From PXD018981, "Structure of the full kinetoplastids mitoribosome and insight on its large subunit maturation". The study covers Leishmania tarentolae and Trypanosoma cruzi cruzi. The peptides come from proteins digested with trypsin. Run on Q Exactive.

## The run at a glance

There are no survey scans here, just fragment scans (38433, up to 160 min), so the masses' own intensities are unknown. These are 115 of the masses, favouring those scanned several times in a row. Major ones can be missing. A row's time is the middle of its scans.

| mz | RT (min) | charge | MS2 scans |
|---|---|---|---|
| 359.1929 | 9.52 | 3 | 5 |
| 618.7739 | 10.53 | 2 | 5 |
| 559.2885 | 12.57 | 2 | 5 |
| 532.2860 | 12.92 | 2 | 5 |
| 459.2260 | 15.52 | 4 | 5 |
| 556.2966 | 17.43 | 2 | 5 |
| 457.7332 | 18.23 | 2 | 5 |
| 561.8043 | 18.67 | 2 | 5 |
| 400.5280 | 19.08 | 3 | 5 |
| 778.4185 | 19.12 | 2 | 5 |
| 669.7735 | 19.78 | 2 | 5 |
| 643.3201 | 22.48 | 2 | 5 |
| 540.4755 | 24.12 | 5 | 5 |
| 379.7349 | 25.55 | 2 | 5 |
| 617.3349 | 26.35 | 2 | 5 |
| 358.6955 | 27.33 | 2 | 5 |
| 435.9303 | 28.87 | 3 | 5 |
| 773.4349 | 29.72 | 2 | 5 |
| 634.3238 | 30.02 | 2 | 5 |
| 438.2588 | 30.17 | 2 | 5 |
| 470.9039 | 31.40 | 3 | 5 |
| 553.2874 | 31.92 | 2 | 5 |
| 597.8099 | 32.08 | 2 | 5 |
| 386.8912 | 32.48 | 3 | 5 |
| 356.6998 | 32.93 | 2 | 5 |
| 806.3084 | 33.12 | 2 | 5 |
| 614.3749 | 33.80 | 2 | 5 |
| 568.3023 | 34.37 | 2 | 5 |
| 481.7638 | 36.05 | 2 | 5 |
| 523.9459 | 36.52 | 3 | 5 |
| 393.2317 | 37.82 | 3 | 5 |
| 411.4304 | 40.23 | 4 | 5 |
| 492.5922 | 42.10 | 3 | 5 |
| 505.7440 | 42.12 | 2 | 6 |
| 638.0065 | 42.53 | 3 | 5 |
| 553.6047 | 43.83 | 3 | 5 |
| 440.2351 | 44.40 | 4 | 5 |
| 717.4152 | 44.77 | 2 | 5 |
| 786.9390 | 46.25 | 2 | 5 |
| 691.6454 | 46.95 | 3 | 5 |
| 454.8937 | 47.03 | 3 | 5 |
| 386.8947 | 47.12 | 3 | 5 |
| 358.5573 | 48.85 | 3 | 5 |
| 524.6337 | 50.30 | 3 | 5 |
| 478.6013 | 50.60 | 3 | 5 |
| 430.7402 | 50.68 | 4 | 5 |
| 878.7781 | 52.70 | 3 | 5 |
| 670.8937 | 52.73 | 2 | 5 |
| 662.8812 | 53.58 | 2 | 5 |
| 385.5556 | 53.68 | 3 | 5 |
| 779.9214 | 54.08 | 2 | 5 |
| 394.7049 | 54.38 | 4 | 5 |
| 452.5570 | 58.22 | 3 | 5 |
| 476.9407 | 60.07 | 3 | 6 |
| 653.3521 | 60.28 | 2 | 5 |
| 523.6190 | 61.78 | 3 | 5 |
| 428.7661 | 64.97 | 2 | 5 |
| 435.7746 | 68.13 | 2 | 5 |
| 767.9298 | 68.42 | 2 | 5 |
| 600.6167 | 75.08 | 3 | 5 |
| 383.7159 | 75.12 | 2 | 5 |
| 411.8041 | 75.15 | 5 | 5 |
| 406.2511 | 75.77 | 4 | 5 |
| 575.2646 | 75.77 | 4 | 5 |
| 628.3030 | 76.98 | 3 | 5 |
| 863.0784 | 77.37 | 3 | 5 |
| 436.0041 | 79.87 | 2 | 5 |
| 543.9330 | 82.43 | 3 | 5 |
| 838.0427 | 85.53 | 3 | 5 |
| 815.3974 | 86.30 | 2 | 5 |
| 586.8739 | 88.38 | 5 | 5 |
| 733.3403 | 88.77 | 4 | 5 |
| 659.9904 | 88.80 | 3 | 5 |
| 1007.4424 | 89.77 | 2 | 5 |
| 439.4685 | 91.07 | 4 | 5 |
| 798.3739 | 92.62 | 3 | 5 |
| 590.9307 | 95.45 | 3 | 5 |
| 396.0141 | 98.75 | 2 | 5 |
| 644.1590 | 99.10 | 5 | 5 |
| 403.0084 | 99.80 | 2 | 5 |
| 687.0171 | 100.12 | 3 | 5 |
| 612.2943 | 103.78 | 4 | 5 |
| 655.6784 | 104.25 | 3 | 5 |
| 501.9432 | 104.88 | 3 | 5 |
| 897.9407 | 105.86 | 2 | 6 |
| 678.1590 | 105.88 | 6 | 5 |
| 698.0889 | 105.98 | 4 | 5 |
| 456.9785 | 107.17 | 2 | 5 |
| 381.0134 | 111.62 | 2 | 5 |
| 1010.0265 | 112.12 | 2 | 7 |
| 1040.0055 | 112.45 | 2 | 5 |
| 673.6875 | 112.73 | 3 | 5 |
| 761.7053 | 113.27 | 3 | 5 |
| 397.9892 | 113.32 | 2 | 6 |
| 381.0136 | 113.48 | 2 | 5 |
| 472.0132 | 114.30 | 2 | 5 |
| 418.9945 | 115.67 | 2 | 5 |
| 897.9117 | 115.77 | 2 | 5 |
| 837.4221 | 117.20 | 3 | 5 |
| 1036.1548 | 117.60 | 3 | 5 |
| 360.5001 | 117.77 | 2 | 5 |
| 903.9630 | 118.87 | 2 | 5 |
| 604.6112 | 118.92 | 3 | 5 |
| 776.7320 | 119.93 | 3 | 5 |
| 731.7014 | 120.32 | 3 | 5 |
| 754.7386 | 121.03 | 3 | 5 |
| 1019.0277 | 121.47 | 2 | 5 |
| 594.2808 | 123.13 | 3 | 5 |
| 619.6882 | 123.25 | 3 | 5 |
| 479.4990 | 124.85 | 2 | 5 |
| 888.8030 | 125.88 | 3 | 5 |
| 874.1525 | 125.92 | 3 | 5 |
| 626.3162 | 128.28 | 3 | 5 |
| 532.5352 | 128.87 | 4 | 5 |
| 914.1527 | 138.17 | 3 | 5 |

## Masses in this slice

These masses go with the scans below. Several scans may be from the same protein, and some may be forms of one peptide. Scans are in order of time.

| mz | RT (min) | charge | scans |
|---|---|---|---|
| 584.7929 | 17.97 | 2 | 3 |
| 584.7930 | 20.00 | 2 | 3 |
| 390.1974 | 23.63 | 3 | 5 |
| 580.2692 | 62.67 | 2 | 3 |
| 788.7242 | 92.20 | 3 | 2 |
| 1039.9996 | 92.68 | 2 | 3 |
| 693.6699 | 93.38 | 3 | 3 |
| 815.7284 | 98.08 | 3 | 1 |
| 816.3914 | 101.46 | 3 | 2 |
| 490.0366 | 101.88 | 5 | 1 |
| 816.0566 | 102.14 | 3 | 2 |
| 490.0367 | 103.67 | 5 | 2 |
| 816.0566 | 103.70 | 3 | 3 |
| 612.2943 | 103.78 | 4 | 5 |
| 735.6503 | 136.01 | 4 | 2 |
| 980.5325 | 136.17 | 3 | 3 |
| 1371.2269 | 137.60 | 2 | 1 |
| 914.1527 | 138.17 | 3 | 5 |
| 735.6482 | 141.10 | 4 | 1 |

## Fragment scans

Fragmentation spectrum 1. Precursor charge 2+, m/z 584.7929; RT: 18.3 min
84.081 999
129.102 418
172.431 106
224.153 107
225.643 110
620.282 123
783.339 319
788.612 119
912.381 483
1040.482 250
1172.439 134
Peptide: KKEYEGQMR
Confidence in the match: 0.99
Fragment ions: 84.081 K-NH3 immonium | 620.282 y5 | 783.339 y6 | 912.381 y7 | 1040.482 y8

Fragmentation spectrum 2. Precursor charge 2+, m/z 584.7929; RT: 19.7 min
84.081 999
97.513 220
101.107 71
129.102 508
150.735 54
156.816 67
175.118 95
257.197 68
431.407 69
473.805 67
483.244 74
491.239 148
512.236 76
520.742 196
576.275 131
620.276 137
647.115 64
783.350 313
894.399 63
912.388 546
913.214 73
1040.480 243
The same precursor as scan 1. Recurring here: scan 1's y5, y6, y7 and y8.
Peptide: KKEYEGQMR
Confidence in the match: 0.99
Fragment ions: 84.081 K-NH3 immonium | 101.107 a1 | 175.118 y1 | 257.197 b2 | 491.239 y4 | 512.236 y8-NH3^2 | 520.742 y8^2 | 576.275 precursor-NH3^2 | 620.276 y5 | 783.350 y6 | 912.388 y7 | 1040.480 y8

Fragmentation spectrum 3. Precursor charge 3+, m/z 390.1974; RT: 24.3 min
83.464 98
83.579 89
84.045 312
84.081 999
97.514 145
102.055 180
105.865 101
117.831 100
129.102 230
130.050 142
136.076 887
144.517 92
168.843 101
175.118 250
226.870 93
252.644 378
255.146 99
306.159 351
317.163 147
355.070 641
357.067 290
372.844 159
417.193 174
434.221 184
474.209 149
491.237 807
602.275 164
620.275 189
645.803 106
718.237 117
The same neutral mass as scan 2, in a different charge state, but 5 min later. The peaks in common include scan 2's y1, y4 and y5.
Peptide: KKEYEGQMR
Confidence in the match: 0.99
Fragment ions: 84.045 E-H2O immonium | 84.081 K-NH3 immonium | 102.055 E immonium | 129.102 b2^2 | 136.076 Y immonium | 175.118 y1 | 306.159 y2 | 417.193 y3-NH3 | 434.221 y3 | 474.209 y4-NH3 | 491.237 y4 | 602.275 y5-H2O | 620.275 y5

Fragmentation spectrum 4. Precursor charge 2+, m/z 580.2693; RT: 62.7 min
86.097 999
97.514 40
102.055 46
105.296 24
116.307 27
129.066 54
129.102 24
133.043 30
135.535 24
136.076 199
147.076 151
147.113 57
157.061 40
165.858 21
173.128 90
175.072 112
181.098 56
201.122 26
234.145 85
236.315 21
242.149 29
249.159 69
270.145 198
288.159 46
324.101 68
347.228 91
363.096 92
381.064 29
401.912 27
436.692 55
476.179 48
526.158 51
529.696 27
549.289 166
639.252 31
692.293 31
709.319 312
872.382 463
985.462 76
Peptide: SSIYC[Carbamidomethyl]SDLSK
Confidence in the match: 0.99
Fragment ions: 86.097 L/I immonium | 129.102 y1-H2O | 133.043 C(cam) immonium | 136.076 Y immonium | 147.076 a2 | 147.113 y1 | 157.061 b2-H2O | 173.128 SI-CO internal | 175.072 b2 | 201.122 SI internal | 234.145 y2 | 270.145 b3-H2O | 288.159 b3 | 324.101 YC[Carbamidomethyl] internal | 347.228 y3 | 363.096 C[Carbamidomethyl]SD internal | 436.692 y7^2 | 476.179 C[Carbamidomethyl]SDL internal | 526.158 YC[Carbamidomethyl]SD internal | 549.289 y5 | 692.293 y6-NH3 | 709.319 y6 | 872.382 y7 | 985.462 y8

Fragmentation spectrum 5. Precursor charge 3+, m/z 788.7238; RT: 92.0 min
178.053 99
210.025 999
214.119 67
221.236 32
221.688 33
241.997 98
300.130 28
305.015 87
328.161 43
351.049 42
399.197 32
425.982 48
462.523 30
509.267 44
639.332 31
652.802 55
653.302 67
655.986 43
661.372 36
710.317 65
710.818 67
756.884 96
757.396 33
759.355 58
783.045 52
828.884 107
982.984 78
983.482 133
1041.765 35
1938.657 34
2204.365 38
Peptide: VNNAPVLHVN[Deamidated]GDDVEAC[Carbamidomethyl]VRAGR as its M+1 isotope
Confidence in the match: 0.90
Fragment ions: 214.119 b2 | 328.161 b3 | 399.197 b4 | 509.267 y9^2 | 652.802 y12^2 | 653.302 y12^2 iso1 | 710.317 y13^2 | 710.818 y13^2 iso1 | 982.984 y18^2 | 983.482 y18^2 iso1

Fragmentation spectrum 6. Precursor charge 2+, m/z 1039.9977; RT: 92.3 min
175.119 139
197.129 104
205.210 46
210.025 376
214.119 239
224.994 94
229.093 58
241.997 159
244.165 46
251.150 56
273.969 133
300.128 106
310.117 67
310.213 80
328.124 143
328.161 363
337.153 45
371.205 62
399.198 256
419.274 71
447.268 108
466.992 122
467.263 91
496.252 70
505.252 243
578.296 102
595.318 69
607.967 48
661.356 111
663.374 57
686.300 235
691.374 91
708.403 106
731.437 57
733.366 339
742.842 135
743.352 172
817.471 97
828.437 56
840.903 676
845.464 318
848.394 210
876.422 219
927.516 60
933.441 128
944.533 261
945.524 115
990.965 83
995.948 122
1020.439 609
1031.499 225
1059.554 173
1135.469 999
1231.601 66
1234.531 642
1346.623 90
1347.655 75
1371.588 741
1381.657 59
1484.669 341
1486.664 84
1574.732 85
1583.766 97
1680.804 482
Peptide: VNNAPVLHVN[Deamidated]GDDVEAC[Carbamidomethyl]VR
Confidence in the match: 0.99
Fragment ions: 175.119 y1 | 197.129 PV internal | 214.119 b2 | 229.093 NN internal | 251.150 LH internal | 300.128 NNA internal | 310.213 PVL internal | 328.161 b3 | 371.205 a4 | 399.198 b4 | 447.268 PVLH internal | 496.252 b5 | 505.252 y4 | 578.296 b6-NH3 | 595.318 b6 | 686.300 y12^2 | 691.374 b7-NH3 | 708.403 b7 | 733.366 y6 | 742.842 y13^2 | 817.471 a8 | 828.437 b8-NH3 | 840.903 y15^2 | 845.464 b8 | 848.394 y7 | 876.422 y16^2 | 927.516 b9-NH3 | 933.441 y17^2 | 944.533 b9 | 1020.439 y9 | 1031.499 precursor-NH3^2 | 1059.554 b10 | 1135.469 y10 | 1231.601 b12 | 1234.531 y11 | 1346.623 b13 | 1371.588 y12 | 1484.669 y13 | 1574.732 b15 | 1583.766 y14 | 1680.804 y15

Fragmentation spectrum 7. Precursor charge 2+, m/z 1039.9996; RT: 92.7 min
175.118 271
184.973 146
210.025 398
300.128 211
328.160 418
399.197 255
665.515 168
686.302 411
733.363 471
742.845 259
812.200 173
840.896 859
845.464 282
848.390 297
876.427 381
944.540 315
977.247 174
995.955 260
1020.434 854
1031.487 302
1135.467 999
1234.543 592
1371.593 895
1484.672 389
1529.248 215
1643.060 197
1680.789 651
Same precursor as scan 6 and at about the same time. Recurring here: scan 6's y11, y12, y12^2, y13, y13^2, y15, y15^2 and y16^2.
Peptide: VNNAPVLHVN[Deamidated]GDDVEAC[Carbamidomethyl]VR
Confidence in the match: 0.99
Fragment ions: 175.118 y1 | 300.128 NNA internal | 328.160 b3 | 399.197 b4 | 686.302 y12^2 | 733.363 y6 | 742.845 y13^2 | 840.896 y15^2 | 845.464 b8 | 848.390 y7 | 876.427 y16^2 | 944.540 b9 | 1020.434 y9 | 1031.487 precursor-NH3^2 | 1135.467 y10 | 1234.543 y11 | 1371.593 y12 | 1484.672 y13 | 1680.789 y15

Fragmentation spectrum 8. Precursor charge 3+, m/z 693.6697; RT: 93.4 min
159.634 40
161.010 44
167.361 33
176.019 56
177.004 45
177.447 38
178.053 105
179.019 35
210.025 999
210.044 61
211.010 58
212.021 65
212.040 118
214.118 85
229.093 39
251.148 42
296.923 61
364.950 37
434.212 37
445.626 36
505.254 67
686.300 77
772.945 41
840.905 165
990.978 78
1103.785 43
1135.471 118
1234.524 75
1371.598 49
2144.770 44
Same neutral mass as scan 7, in a different charge state. The peaks in common include that scan's y10, y11, y12, y12^2 and y15^2.
Peptide: VNNAPVLHVN[Deamidated]GDDVEAC[Carbamidomethyl]VR
Confidence in the match: 0.80
Next best: none of these - 0.20
Fragment ions: 214.118 b2 | 434.212 y3 | 505.254 y4 | 686.300 y12^2 | 840.905 y15^2 | 1135.471 y10 | 1234.524 y11 | 1371.598 y12

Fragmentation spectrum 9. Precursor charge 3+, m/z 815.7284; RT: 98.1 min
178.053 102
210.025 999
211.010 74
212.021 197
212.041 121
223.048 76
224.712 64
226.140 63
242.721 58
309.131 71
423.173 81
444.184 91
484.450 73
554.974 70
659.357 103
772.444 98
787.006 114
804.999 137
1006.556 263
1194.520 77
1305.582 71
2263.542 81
Peptide: NGHNEADLPDFTQPHLYHAIR
Confidence in the match: 0.90
Fragment ions: 309.131 b3 | 423.173 b4 | 659.357 y5 | 772.444 y6 | 1006.556 y8

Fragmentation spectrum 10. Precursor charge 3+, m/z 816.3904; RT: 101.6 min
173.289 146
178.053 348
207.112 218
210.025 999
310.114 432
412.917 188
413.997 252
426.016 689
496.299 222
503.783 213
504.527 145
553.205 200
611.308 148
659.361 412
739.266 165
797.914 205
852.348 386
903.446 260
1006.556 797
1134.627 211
Peptide: N[Deamidated]GHNEADLPDFTQPHLYHAIR as its M+1 isotope
Confidence in the match: 0.90
Fragment ions: 310.114 b3 | 496.299 y4 | 503.783 y8^2 | 553.205 b5 | 659.361 y5 | 739.266 b7 | 797.914 y13^2 | 852.348 b8 | 903.446 y15-NH3^2 | 1006.556 y8 | 1134.627 y9

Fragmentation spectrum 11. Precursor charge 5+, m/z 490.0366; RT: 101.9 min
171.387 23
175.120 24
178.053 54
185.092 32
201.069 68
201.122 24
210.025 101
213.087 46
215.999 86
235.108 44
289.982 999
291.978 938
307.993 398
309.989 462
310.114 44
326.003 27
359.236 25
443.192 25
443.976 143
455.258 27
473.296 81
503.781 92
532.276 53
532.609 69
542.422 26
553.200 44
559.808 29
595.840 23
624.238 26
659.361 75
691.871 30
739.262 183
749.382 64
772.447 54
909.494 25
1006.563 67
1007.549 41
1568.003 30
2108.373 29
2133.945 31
Compared with scan 9, this peptide measures about 0.98 Da heavier. The peaks in common include scan 9's y5, y6 and y8. Shifted by that mass: that scan's b3 to 310.114.
Peptide: N[Deamidated]GHNEADLPDFTQPHLYHAIR
Confidence in the match: 0.95
Fragment ions: 175.120 y1 | 310.114 b3 | 359.236 y3 | 455.258 y7^2 | 503.781 y8^2 | 532.276 y13^3 | 532.609 y13^3 iso1 | 553.200 b5 | 624.238 b6 | 659.361 y5 | 691.871 y11^2 | 739.262 b7 | 749.382 y12^2 | 772.447 y6 | 909.494 y7 | 1006.563 y8

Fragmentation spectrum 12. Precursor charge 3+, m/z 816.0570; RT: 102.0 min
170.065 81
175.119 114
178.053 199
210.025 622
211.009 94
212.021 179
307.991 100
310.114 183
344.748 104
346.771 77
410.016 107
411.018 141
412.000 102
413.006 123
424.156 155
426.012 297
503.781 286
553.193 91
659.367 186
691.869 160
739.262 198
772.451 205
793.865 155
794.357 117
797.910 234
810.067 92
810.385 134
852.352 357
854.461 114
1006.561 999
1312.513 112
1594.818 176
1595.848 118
The same neutral mass as scan 11, at another charge and at about the same time. Recurring here: that scan's b5, b7, y1, y5, y6, y8, y8^2 and y11^2.
Peptide: N[Deamidated]GHNEADLPDFTQPHLYHAIR
Confidence in the match: 0.95
Fragment ions: 175.119 y1 | 310.114 b3 | 424.156 b4 | 503.781 y8^2 | 553.193 b5 | 659.367 y5 | 691.869 y11^2 | 739.262 b7 | 772.451 y6 | 797.910 y13^2 | 810.067 precursor-H2O^3 | 810.385 precursor-NH3^3 | 852.352 b8 | 854.461 y14^2 | 1006.561 y8 | 1594.818 y13

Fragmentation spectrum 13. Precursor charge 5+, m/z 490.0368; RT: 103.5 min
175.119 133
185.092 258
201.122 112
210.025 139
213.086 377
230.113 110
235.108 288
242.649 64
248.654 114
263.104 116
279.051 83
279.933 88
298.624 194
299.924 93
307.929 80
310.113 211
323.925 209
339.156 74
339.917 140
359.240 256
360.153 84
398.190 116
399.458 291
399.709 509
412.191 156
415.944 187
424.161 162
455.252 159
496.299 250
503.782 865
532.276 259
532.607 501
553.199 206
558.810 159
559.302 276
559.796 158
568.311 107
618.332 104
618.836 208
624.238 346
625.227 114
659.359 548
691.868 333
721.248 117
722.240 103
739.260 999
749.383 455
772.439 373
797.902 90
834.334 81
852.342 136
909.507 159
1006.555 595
The same precursor as scan 11, but 2 min later. Shared peaks include scan 11's y6, y7, y7^2, y8, y8^2, y11^2, y12^2 and y13^3.
Peptide: N[Deamidated]GHNEADLPDFTQPHLYHAIR
Confidence in the match: 0.95
Fragment ions: 175.119 y1 | 185.092 PD-CO internal | 213.086 PD internal | 230.113 TQ internal | 235.108 DF-CO internal | 248.654 y4^2 | 263.104 DF internal | 310.113 b3 | 359.240 y3 | 360.153 PDF internal | 424.161 b4 | 455.252 y7^2 | 496.299 y4 | 503.782 y8^2 | 532.276 y13^3 | 553.199 b5 | 559.302 y9-NH3^2 | 618.332 y10^2 | 624.238 b6 | 659.359 y5 | 691.868 y11^2 | 721.248 b7-H2O | 722.240 b7-NH3 | 739.260 b7 | 749.383 y12^2 | 772.439 y6 | 797.902 y13^2 | 834.334 b8-H2O | 852.342 b8 | 909.507 y7 | 1006.555 y8

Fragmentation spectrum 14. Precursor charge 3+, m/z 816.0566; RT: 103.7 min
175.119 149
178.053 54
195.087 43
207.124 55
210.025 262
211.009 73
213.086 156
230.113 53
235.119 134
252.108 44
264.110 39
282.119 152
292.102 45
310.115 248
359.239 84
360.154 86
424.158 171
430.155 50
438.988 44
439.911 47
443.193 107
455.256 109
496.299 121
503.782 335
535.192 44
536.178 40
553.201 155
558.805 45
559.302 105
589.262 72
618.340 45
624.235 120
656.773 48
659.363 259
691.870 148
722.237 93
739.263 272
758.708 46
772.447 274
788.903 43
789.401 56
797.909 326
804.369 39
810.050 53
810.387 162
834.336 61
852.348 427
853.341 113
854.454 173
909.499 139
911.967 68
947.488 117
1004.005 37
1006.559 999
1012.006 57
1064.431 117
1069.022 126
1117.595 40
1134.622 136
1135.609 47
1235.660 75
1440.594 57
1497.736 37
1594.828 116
The same neutral mass as scan 13, in a different charge state and at about the same time. Shared peaks include scan 13's y6, y7, y7^2, y8, y8^2, y10^2, y11^2 and y13^2.
Peptide: N[Deamidated]GHNEADLPDFTQPHLYHAIR
Confidence in the match: 0.98
Fragment ions: 175.119 y1 | 195.087 GH internal | 207.124 PH-CO internal | 213.086 PD internal | 230.113 TQ internal | 235.119 PH internal | 252.108 HN internal | 282.119 a3 | 292.102 b3-H2O | 310.115 b3 | 359.239 y3 | 360.154 PDF internal | 424.158 b4 | 430.155 NEAD internal | 455.256 y7^2 | 496.299 y4 | 503.782 y8^2 | 535.192 b5-H2O | 536.178 b5-NH3 | 553.201 b5 | 559.302 y9-NH3^2 | 589.262 PDFTQ internal | 618.340 y10^2 | 624.235 b6 | 656.773 b12^2 | 659.363 y5 | 691.870 y11^2 | 722.237 b7-NH3 | 739.263 b7 | 758.708 y19^3 | 772.447 y6 | 788.903 y13-H2O^2 | 789.401 y13-NH3^2 | 797.909 y13^2 | 810.050 precursor-H2O^3 | 810.387 precursor-NH3^3 | 834.336 b8-H2O | 852.348 b8 | 854.454 y14^2 | 909.499 y7 | 911.967 y15^2 | 947.488 y16^2 | 1006.559 y8 | 1012.006 y17^2 | 1064.431 b10 | 1069.022 y18^2 | 1117.595 y9-NH3 | 1134.622 y9 | 1235.660 y10 | 1440.594 b13 | 1594.828 y13

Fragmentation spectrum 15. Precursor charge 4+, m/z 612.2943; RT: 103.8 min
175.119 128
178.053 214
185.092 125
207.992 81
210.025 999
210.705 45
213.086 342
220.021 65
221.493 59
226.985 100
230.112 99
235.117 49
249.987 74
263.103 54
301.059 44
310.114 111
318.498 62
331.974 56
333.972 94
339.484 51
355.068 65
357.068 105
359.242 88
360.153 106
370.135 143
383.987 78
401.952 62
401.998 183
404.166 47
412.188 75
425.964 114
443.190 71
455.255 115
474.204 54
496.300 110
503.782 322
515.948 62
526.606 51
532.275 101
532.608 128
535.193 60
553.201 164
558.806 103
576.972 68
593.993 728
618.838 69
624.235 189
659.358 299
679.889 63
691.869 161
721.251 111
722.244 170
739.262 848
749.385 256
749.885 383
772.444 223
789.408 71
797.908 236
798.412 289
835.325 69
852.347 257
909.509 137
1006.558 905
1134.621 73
The same neutral mass as scan 14, at another charge and at about the same time. Shared peaks include that scan's y6, y7, y7^2, y8, y8^2, y9, y11^2 and y13^2.
Peptide: N[Deamidated]GHNEADLPDFTQPHLYHAIR
Confidence in the match: 0.90
Fragment ions: 175.119 y1 | 185.092 PD-CO internal | 213.086 PD internal | 230.112 TQ internal | 235.117 PH internal | 263.103 DF internal | 310.114 b3 | 359.242 y3 | 360.153 PDF internal | 370.135 b7^2 | 455.255 y7^2 | 496.300 y4 | 503.782 y8^2 | 532.275 y13^3 | 532.608 y13^3 iso1 | 535.193 b5-H2O | 553.201 b5 | 624.235 b6 | 659.358 y5 | 691.869 y11^2 | 721.251 b7-H2O | 722.244 b7-NH3 | 739.262 b7 | 749.385 y12^2 | 749.885 y12^2 iso1 | 772.444 y6 | 797.908 y13^2 | 798.412 y13^2 iso1 | 835.325 b8-NH3 | 852.347 b8 | 909.509 y7 | 1006.558 y8 | 1134.621 y9

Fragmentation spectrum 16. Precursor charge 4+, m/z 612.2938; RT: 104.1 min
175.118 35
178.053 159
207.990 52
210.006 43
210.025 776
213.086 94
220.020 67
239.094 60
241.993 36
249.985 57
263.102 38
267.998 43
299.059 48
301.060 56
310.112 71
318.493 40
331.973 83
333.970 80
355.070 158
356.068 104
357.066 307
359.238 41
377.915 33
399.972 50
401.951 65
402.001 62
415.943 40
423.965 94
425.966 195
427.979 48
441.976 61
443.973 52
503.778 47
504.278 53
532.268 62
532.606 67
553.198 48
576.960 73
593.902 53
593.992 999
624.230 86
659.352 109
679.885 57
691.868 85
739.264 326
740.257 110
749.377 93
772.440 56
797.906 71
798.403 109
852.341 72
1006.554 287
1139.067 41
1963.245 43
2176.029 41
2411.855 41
Same neutral mass as scan 11, in a different charge state, but 2 min later. The peaks in common include that scan's y3, y5, y6, y8, y8^2, y11^2, y12^2 and y13^3.
Peptide: N[Deamidated]GHNEADLPDFTQPHLYHAIR
Confidence in the match: 0.90
Fragment ions: 175.118 y1 | 310.112 b3 | 359.238 y3 | 503.778 y8^2 | 504.278 y8^2 iso1 | 532.268 y13^3 | 532.606 y13^3 iso1 | 553.198 b5 | 624.230 b6 | 659.352 y5 | 691.868 y11^2 | 739.264 b7 | 749.377 y12^2 | 772.440 y6 | 797.906 y13^2 | 798.403 y13^2 iso1 | 852.341 b8 | 1006.554 y8

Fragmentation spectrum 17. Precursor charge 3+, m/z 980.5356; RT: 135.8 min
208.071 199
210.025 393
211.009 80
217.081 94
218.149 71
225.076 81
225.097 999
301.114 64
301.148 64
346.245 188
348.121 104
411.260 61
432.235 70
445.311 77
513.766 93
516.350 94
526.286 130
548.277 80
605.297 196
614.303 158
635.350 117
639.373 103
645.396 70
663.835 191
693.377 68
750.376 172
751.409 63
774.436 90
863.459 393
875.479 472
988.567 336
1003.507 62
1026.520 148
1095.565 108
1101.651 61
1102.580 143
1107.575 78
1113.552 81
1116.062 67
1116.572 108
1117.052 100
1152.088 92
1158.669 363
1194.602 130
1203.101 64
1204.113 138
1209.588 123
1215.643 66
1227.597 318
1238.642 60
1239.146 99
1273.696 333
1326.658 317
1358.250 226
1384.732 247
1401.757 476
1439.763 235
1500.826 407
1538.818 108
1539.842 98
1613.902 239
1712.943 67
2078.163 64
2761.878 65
Peptide: SHPTLVDIYSNVLVQDGLITEEAVKAK
Confidence in the match: 0.90
Fragment ions: 218.149 y2 | 225.097 b2 | 301.114 QDG internal | 301.148 SNV internal | 346.245 y3 | 411.260 PTLV internal | 432.235 b8^2 | 445.311 y4 | 513.766 b9^2 | 516.350 y5 | 526.286 PTLVD internal | 548.277 b10-H2O^2 | 605.297 b11-H2O^2 | 614.303 b11^2 | 635.350 b6 | 639.373 PTLVDI internal | 645.396 y6 | 663.835 b12^2 | 750.376 b7 | 774.436 y7 | 863.459 b8 | 875.479 y8 | 988.567 y9 | 1026.520 b9 | 1101.651 y10 | 1113.552 b10 | 1158.669 y11 | 1204.113 b22-NH3^2 | 1209.588 b11-H2O | 1227.597 b11 | 1273.696 y12 | 1326.658 b12 | 1358.250 y25^2 | 1384.732 y13-NH3 | 1401.757 y13 | 1439.763 b13 | 1500.826 y14 | 1538.818 b14 | 1613.902 y15

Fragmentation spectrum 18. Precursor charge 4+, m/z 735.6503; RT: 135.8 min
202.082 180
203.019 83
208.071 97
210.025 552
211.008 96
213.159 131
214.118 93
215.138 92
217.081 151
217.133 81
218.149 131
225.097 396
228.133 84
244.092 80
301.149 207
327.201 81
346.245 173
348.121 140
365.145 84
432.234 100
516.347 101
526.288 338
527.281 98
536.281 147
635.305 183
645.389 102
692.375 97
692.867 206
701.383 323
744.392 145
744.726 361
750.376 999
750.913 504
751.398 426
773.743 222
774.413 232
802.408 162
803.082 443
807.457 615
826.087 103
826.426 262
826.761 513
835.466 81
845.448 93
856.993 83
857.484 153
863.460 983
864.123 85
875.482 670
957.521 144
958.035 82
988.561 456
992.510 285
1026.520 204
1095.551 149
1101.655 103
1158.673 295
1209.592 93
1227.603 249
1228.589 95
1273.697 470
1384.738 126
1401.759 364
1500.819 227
The same neutral mass as scan 17, in a different charge state and at about the same time. Shared peaks include scan 17's y6, y8, y9, y10, y11, y12, y13 and y14.
Peptide: SHPTLVDIYSNVLVQDGLITEEAVKAK
Confidence in the match: 0.99
Fragment ions: 202.082 SN internal | 213.159 LV internal | 214.118 NV internal | 215.138 TL internal | 218.149 y2 | 225.097 b2 | 228.133 VQ internal | 244.092 QD internal | 301.149 SNV internal | 327.201 NVL internal | 346.245 y3 | 365.145 YSN internal | 432.234 b8^2 | 516.347 y5 | 526.288 PTLVD internal | 536.281 b5 | 645.389 y6 | 692.375 y13-H2O^2 | 692.867 y13-NH3^2 | 701.383 y13^2 | 750.376 b7 | 750.913 y14^2 | 807.457 y15^2 | 835.466 a8 | 845.448 b8-H2O | 856.993 y16^2 | 857.484 y8-H2O | 863.460 b8 | 875.482 y8 | 957.521 y18^2 | 988.561 y9 | 1026.520 b9 | 1095.551 b10-H2O | 1101.655 y10 | 1158.673 y11 | 1209.592 b11-H2O | 1227.603 b11 | 1273.697 y12 | 1384.738 y13-NH3 | 1401.759 y13 | 1500.819 y14

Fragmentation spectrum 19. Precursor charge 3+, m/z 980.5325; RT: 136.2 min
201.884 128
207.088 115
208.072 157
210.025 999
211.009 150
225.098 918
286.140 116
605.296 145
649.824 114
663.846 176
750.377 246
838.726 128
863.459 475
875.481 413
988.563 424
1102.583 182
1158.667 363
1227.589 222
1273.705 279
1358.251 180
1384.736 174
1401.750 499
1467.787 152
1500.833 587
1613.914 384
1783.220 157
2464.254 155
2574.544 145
Same neutral mass as scan 18, at another charge and at about the same time. Shared peaks include that scan's b8, b11, y8, y9, y11, y12, y13 and y14.
Peptide: SHPTLVDIYSNVLVQDGLITEEAVKAK
Confidence in the match: 0.90
Fragment ions: 207.088 b2-H2O | 225.098 b2 | 286.140 DGL internal | 605.296 b11-H2O^2 | 663.846 b12^2 | 750.377 b7 | 863.459 b8 | 875.481 y8 | 988.563 y9 | 1158.667 y11 | 1227.589 b11 | 1273.705 y12 | 1358.251 y25^2 | 1384.736 y13-NH3 | 1401.750 y13 | 1500.833 y14 | 1613.914 y15

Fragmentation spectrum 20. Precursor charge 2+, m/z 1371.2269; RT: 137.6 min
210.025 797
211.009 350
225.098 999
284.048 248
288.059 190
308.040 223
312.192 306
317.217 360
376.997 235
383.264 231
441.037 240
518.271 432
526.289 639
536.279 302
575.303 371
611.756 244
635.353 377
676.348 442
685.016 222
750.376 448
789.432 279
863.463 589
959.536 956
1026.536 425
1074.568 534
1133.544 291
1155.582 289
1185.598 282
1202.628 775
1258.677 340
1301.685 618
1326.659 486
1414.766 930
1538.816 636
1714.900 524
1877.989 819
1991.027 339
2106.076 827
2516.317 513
Peptide: SHPTLVDIYSNVLVQDGLITEEAVK as its M+1 isotope
Confidence in the match: 0.99
Fragment ions: 225.098 b2 | 312.192 PTL internal | 317.217 y3 | 518.271 b5-H2O | 526.289 PTLVD internal | 536.279 b5 | 575.303 y5 | 635.353 b6 | 676.348 y6 | 750.376 b7 | 789.432 y7 | 863.463 b8 | 959.536 y9 | 1026.536 b9 | 1074.568 y10 | 1185.598 y11-NH3 | 1202.628 y11 | 1258.677 y23^2 | 1301.685 y12 | 1326.659 b12 | 1414.766 y13 | 1538.816 b14 | 1714.900 y16 | 1877.989 y17 | 2106.076 y19 | 2516.317 y23

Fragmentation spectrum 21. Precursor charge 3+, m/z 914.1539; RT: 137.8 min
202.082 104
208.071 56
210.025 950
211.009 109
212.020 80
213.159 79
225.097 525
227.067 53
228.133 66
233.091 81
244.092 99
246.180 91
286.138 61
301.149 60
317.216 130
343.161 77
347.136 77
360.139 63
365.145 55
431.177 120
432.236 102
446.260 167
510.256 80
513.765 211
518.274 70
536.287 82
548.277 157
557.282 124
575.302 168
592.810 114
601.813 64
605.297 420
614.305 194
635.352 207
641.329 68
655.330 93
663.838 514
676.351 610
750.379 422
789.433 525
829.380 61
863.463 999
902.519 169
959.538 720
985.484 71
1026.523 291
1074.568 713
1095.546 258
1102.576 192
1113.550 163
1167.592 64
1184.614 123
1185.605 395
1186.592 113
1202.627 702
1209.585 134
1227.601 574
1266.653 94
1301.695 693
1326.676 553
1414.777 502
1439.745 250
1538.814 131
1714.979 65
Relative to scan 18, this peptide measures about 199.13 Da lighter. The peaks in common include scan 18's b2, b5, b7, b8, b8^2, b9 and b11. Shifted by that mass: that scan's y5 to 317.216 (y3 here), y6 to 446.260 (y4 here), y8 to 676.351 (y6 here), y9 to 789.433 (y7 here), y10 to 902.519 (y8 here).
Peptide: SHPTLVDIYSNVLVQDGLITEEAVK
Confidence in the match: 0.99
Fragment ions: 202.082 SN internal | 213.159 LV internal | 225.097 b2 | 228.133 VQ internal | 244.092 QD internal | 246.180 y2 | 286.138 DGL internal | 301.149 SNV internal | 317.216 y3 | 343.161 VQD internal | 347.136 YSN-H2O internal | 360.139 TEE internal | 365.145 YSN internal | 431.177 TEEA internal | 432.236 b8^2 | 446.260 y4 | 513.765 b9^2 | 518.274 b5-H2O | 536.287 b5 | 548.277 b10-H2O^2 | 557.282 b10^2 | 575.302 y5 | 592.810 y11-H2O^2 | 601.813 y11^2 | 605.297 b11-H2O^2 | 614.305 b11^2 | 635.352 b6 | 655.330 b12-NH3^2 | 663.838 b12^2 | 676.351 y6 | 750.379 b7 | 789.433 y7 | 863.463 b8 | 902.519 y8 | 959.538 y9 | 1026.523 b9 | 1074.568 y10 | 1095.546 b10-H2O | 1113.550 b10 | 1184.614 y11-H2O | 1185.605 y11-NH3 | 1202.627 y11 | 1209.585 b11-H2O | 1227.601 b11 | 1301.695 y12 | 1326.676 b12 | 1414.777 y13 | 1439.745 b13 | 1538.814 b14

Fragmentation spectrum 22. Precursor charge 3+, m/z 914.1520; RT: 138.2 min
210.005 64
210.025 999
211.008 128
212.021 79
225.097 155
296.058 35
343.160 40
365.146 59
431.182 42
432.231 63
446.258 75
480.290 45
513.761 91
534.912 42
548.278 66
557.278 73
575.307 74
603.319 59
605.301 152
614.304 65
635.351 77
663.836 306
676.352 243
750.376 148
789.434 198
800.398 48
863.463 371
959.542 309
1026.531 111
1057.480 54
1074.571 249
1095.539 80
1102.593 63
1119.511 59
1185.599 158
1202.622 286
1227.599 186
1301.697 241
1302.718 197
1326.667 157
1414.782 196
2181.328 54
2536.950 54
Same precursor as scan 21 and at about the same time. The peaks in common include that scan's y5, y6, y7, y9, y10, y11, y12 and y13.
Peptide: SHPTLVDIYSNVLVQDGLITEEAVK
Confidence in the match: 0.99
Fragment ions: 225.097 b2 | 343.160 VQD internal | 365.146 YSN internal | 432.231 b8^2 | 446.258 y4 | 513.761 b9^2 | 548.278 b10-H2O^2 | 557.278 b10^2 | 575.307 y5 | 605.301 b11-H2O^2 | 614.304 b11^2 | 635.351 b6 | 663.836 b12^2 | 676.352 y6 | 750.376 b7 | 789.434 y7 | 863.463 b8 | 959.542 y9 | 1026.531 b9 | 1074.571 y10 | 1095.539 b10-H2O | 1185.599 y11-NH3 | 1202.622 y11 | 1227.599 b11 | 1301.697 y12 | 1326.667 b12 | 1414.782 y13

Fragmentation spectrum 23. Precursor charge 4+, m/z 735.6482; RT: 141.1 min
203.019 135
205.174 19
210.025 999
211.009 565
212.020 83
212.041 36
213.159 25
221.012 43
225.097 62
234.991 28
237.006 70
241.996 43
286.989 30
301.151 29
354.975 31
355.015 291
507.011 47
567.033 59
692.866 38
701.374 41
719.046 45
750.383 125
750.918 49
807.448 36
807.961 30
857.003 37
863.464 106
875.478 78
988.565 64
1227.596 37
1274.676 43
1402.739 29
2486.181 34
Same precursor as scan 18, but 5 min later. Recurring here: that scan's b8, b11, y8, y9, y13^2, y14^2, y15^2 and y16^2.
Peptide: SHPTLVDIYSNVLVQDGLITEEAVKAK
Confidence in the match: 0.90
Fragment ions: 225.097 b2 | 692.866 y13-NH3^2 | 701.374 y13^2 | 750.383 b7 | 750.918 y14^2 | 807.448 y15^2 | 857.003 y16^2 | 863.464 b8 | 875.478 y8 | 988.565 y9 | 1227.596 b11

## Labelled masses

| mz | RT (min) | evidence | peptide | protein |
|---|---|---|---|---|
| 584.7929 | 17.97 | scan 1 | KKEYEGQMR | Transketolase-like pyrimidine-binding domain-containing protein (A0A7J6YAD1) |
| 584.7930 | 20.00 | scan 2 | KKEYEGQMR | Transketolase-like pyrimidine-binding domain-containing protein (A0A7J6YAD1) |
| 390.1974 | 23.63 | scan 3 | KKEYEGQMR | Transketolase-like pyrimidine-binding domain-containing protein (A0A7J6YAD1) |
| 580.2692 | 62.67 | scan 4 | SSIYC[Carbamidomethyl]SDLSK | Transketolase-like pyrimidine-binding domain-containing protein (A0A7J6YAD1) |
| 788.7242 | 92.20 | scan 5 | VNNAPVLHVN[Deamidated]GDDVEAC[Carbamidomethyl]VRAGR as its M+1 isotope | Transketolase-like pyrimidine-binding domain-containing protein (A0A7J6YAD1) |
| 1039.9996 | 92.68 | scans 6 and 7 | VNNAPVLHVN[Deamidated]GDDVEAC[Carbamidomethyl]VR | Transketolase-like pyrimidine-binding domain-containing protein (A0A7J6YAD1) |
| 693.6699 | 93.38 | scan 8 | VNNAPVLHVN[Deamidated]GDDVEAC[Carbamidomethyl]VR (uncertain) | Transketolase-like pyrimidine-binding domain-containing protein (A0A7J6YAD1), if the peptide is right |
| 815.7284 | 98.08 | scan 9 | NGHNEADLPDFTQPHLYHAIR | Transketolase-like pyrimidine-binding domain-containing protein (A0A7J6YAD1) |
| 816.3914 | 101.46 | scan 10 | N[Deamidated]GHNEADLPDFTQPHLYHAIR as its M+1 isotope | Transketolase-like pyrimidine-binding domain-containing protein (A0A7J6YAD1) |
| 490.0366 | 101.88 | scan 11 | N[Deamidated]GHNEADLPDFTQPHLYHAIR | Transketolase-like pyrimidine-binding domain-containing protein (A0A7J6YAD1) |
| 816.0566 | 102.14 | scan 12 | N[Deamidated]GHNEADLPDFTQPHLYHAIR | Transketolase-like pyrimidine-binding domain-containing protein (A0A7J6YAD1) |
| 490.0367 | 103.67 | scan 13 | N[Deamidated]GHNEADLPDFTQPHLYHAIR | Transketolase-like pyrimidine-binding domain-containing protein (A0A7J6YAD1) |
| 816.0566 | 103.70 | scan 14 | N[Deamidated]GHNEADLPDFTQPHLYHAIR | Transketolase-like pyrimidine-binding domain-containing protein (A0A7J6YAD1) |
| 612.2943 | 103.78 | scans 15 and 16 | N[Deamidated]GHNEADLPDFTQPHLYHAIR | Transketolase-like pyrimidine-binding domain-containing protein (A0A7J6YAD1) |
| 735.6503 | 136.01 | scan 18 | SHPTLVDIYSNVLVQDGLITEEAVKAK | Transketolase-like pyrimidine-binding domain-containing protein (A0A7J6YAD1) |
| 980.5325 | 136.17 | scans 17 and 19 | SHPTLVDIYSNVLVQDGLITEEAVKAK | Transketolase-like pyrimidine-binding domain-containing protein (A0A7J6YAD1) |
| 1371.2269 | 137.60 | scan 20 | SHPTLVDIYSNVLVQDGLITEEAVK as its M+1 isotope | Transketolase-like pyrimidine-binding domain-containing protein (A0A7J6YAD1) |
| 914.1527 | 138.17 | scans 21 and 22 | SHPTLVDIYSNVLVQDGLITEEAVK | Transketolase-like pyrimidine-binding domain-containing protein (A0A7J6YAD1) |
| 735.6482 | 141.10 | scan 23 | SHPTLVDIYSNVLVQDGLITEEAVKAK | Transketolase-like pyrimidine-binding domain-containing protein (A0A7J6YAD1) |

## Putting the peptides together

- Scans 1, 2, 3, 4, 5, 6, 7, 9, 10, 11, 12, 13, 14, 15, 16, 17, 18, 19, 20, 21, 22 and 23: 7 peptides of Transketolase-like pyrimidine-binding domain-containing protein (ECC02_003655, A0A7J6YAD1, Trypanosoma cruzi). These scans cover residues 430-461 and 484-540 of its 1007 residues. Scan 8 may belong here too.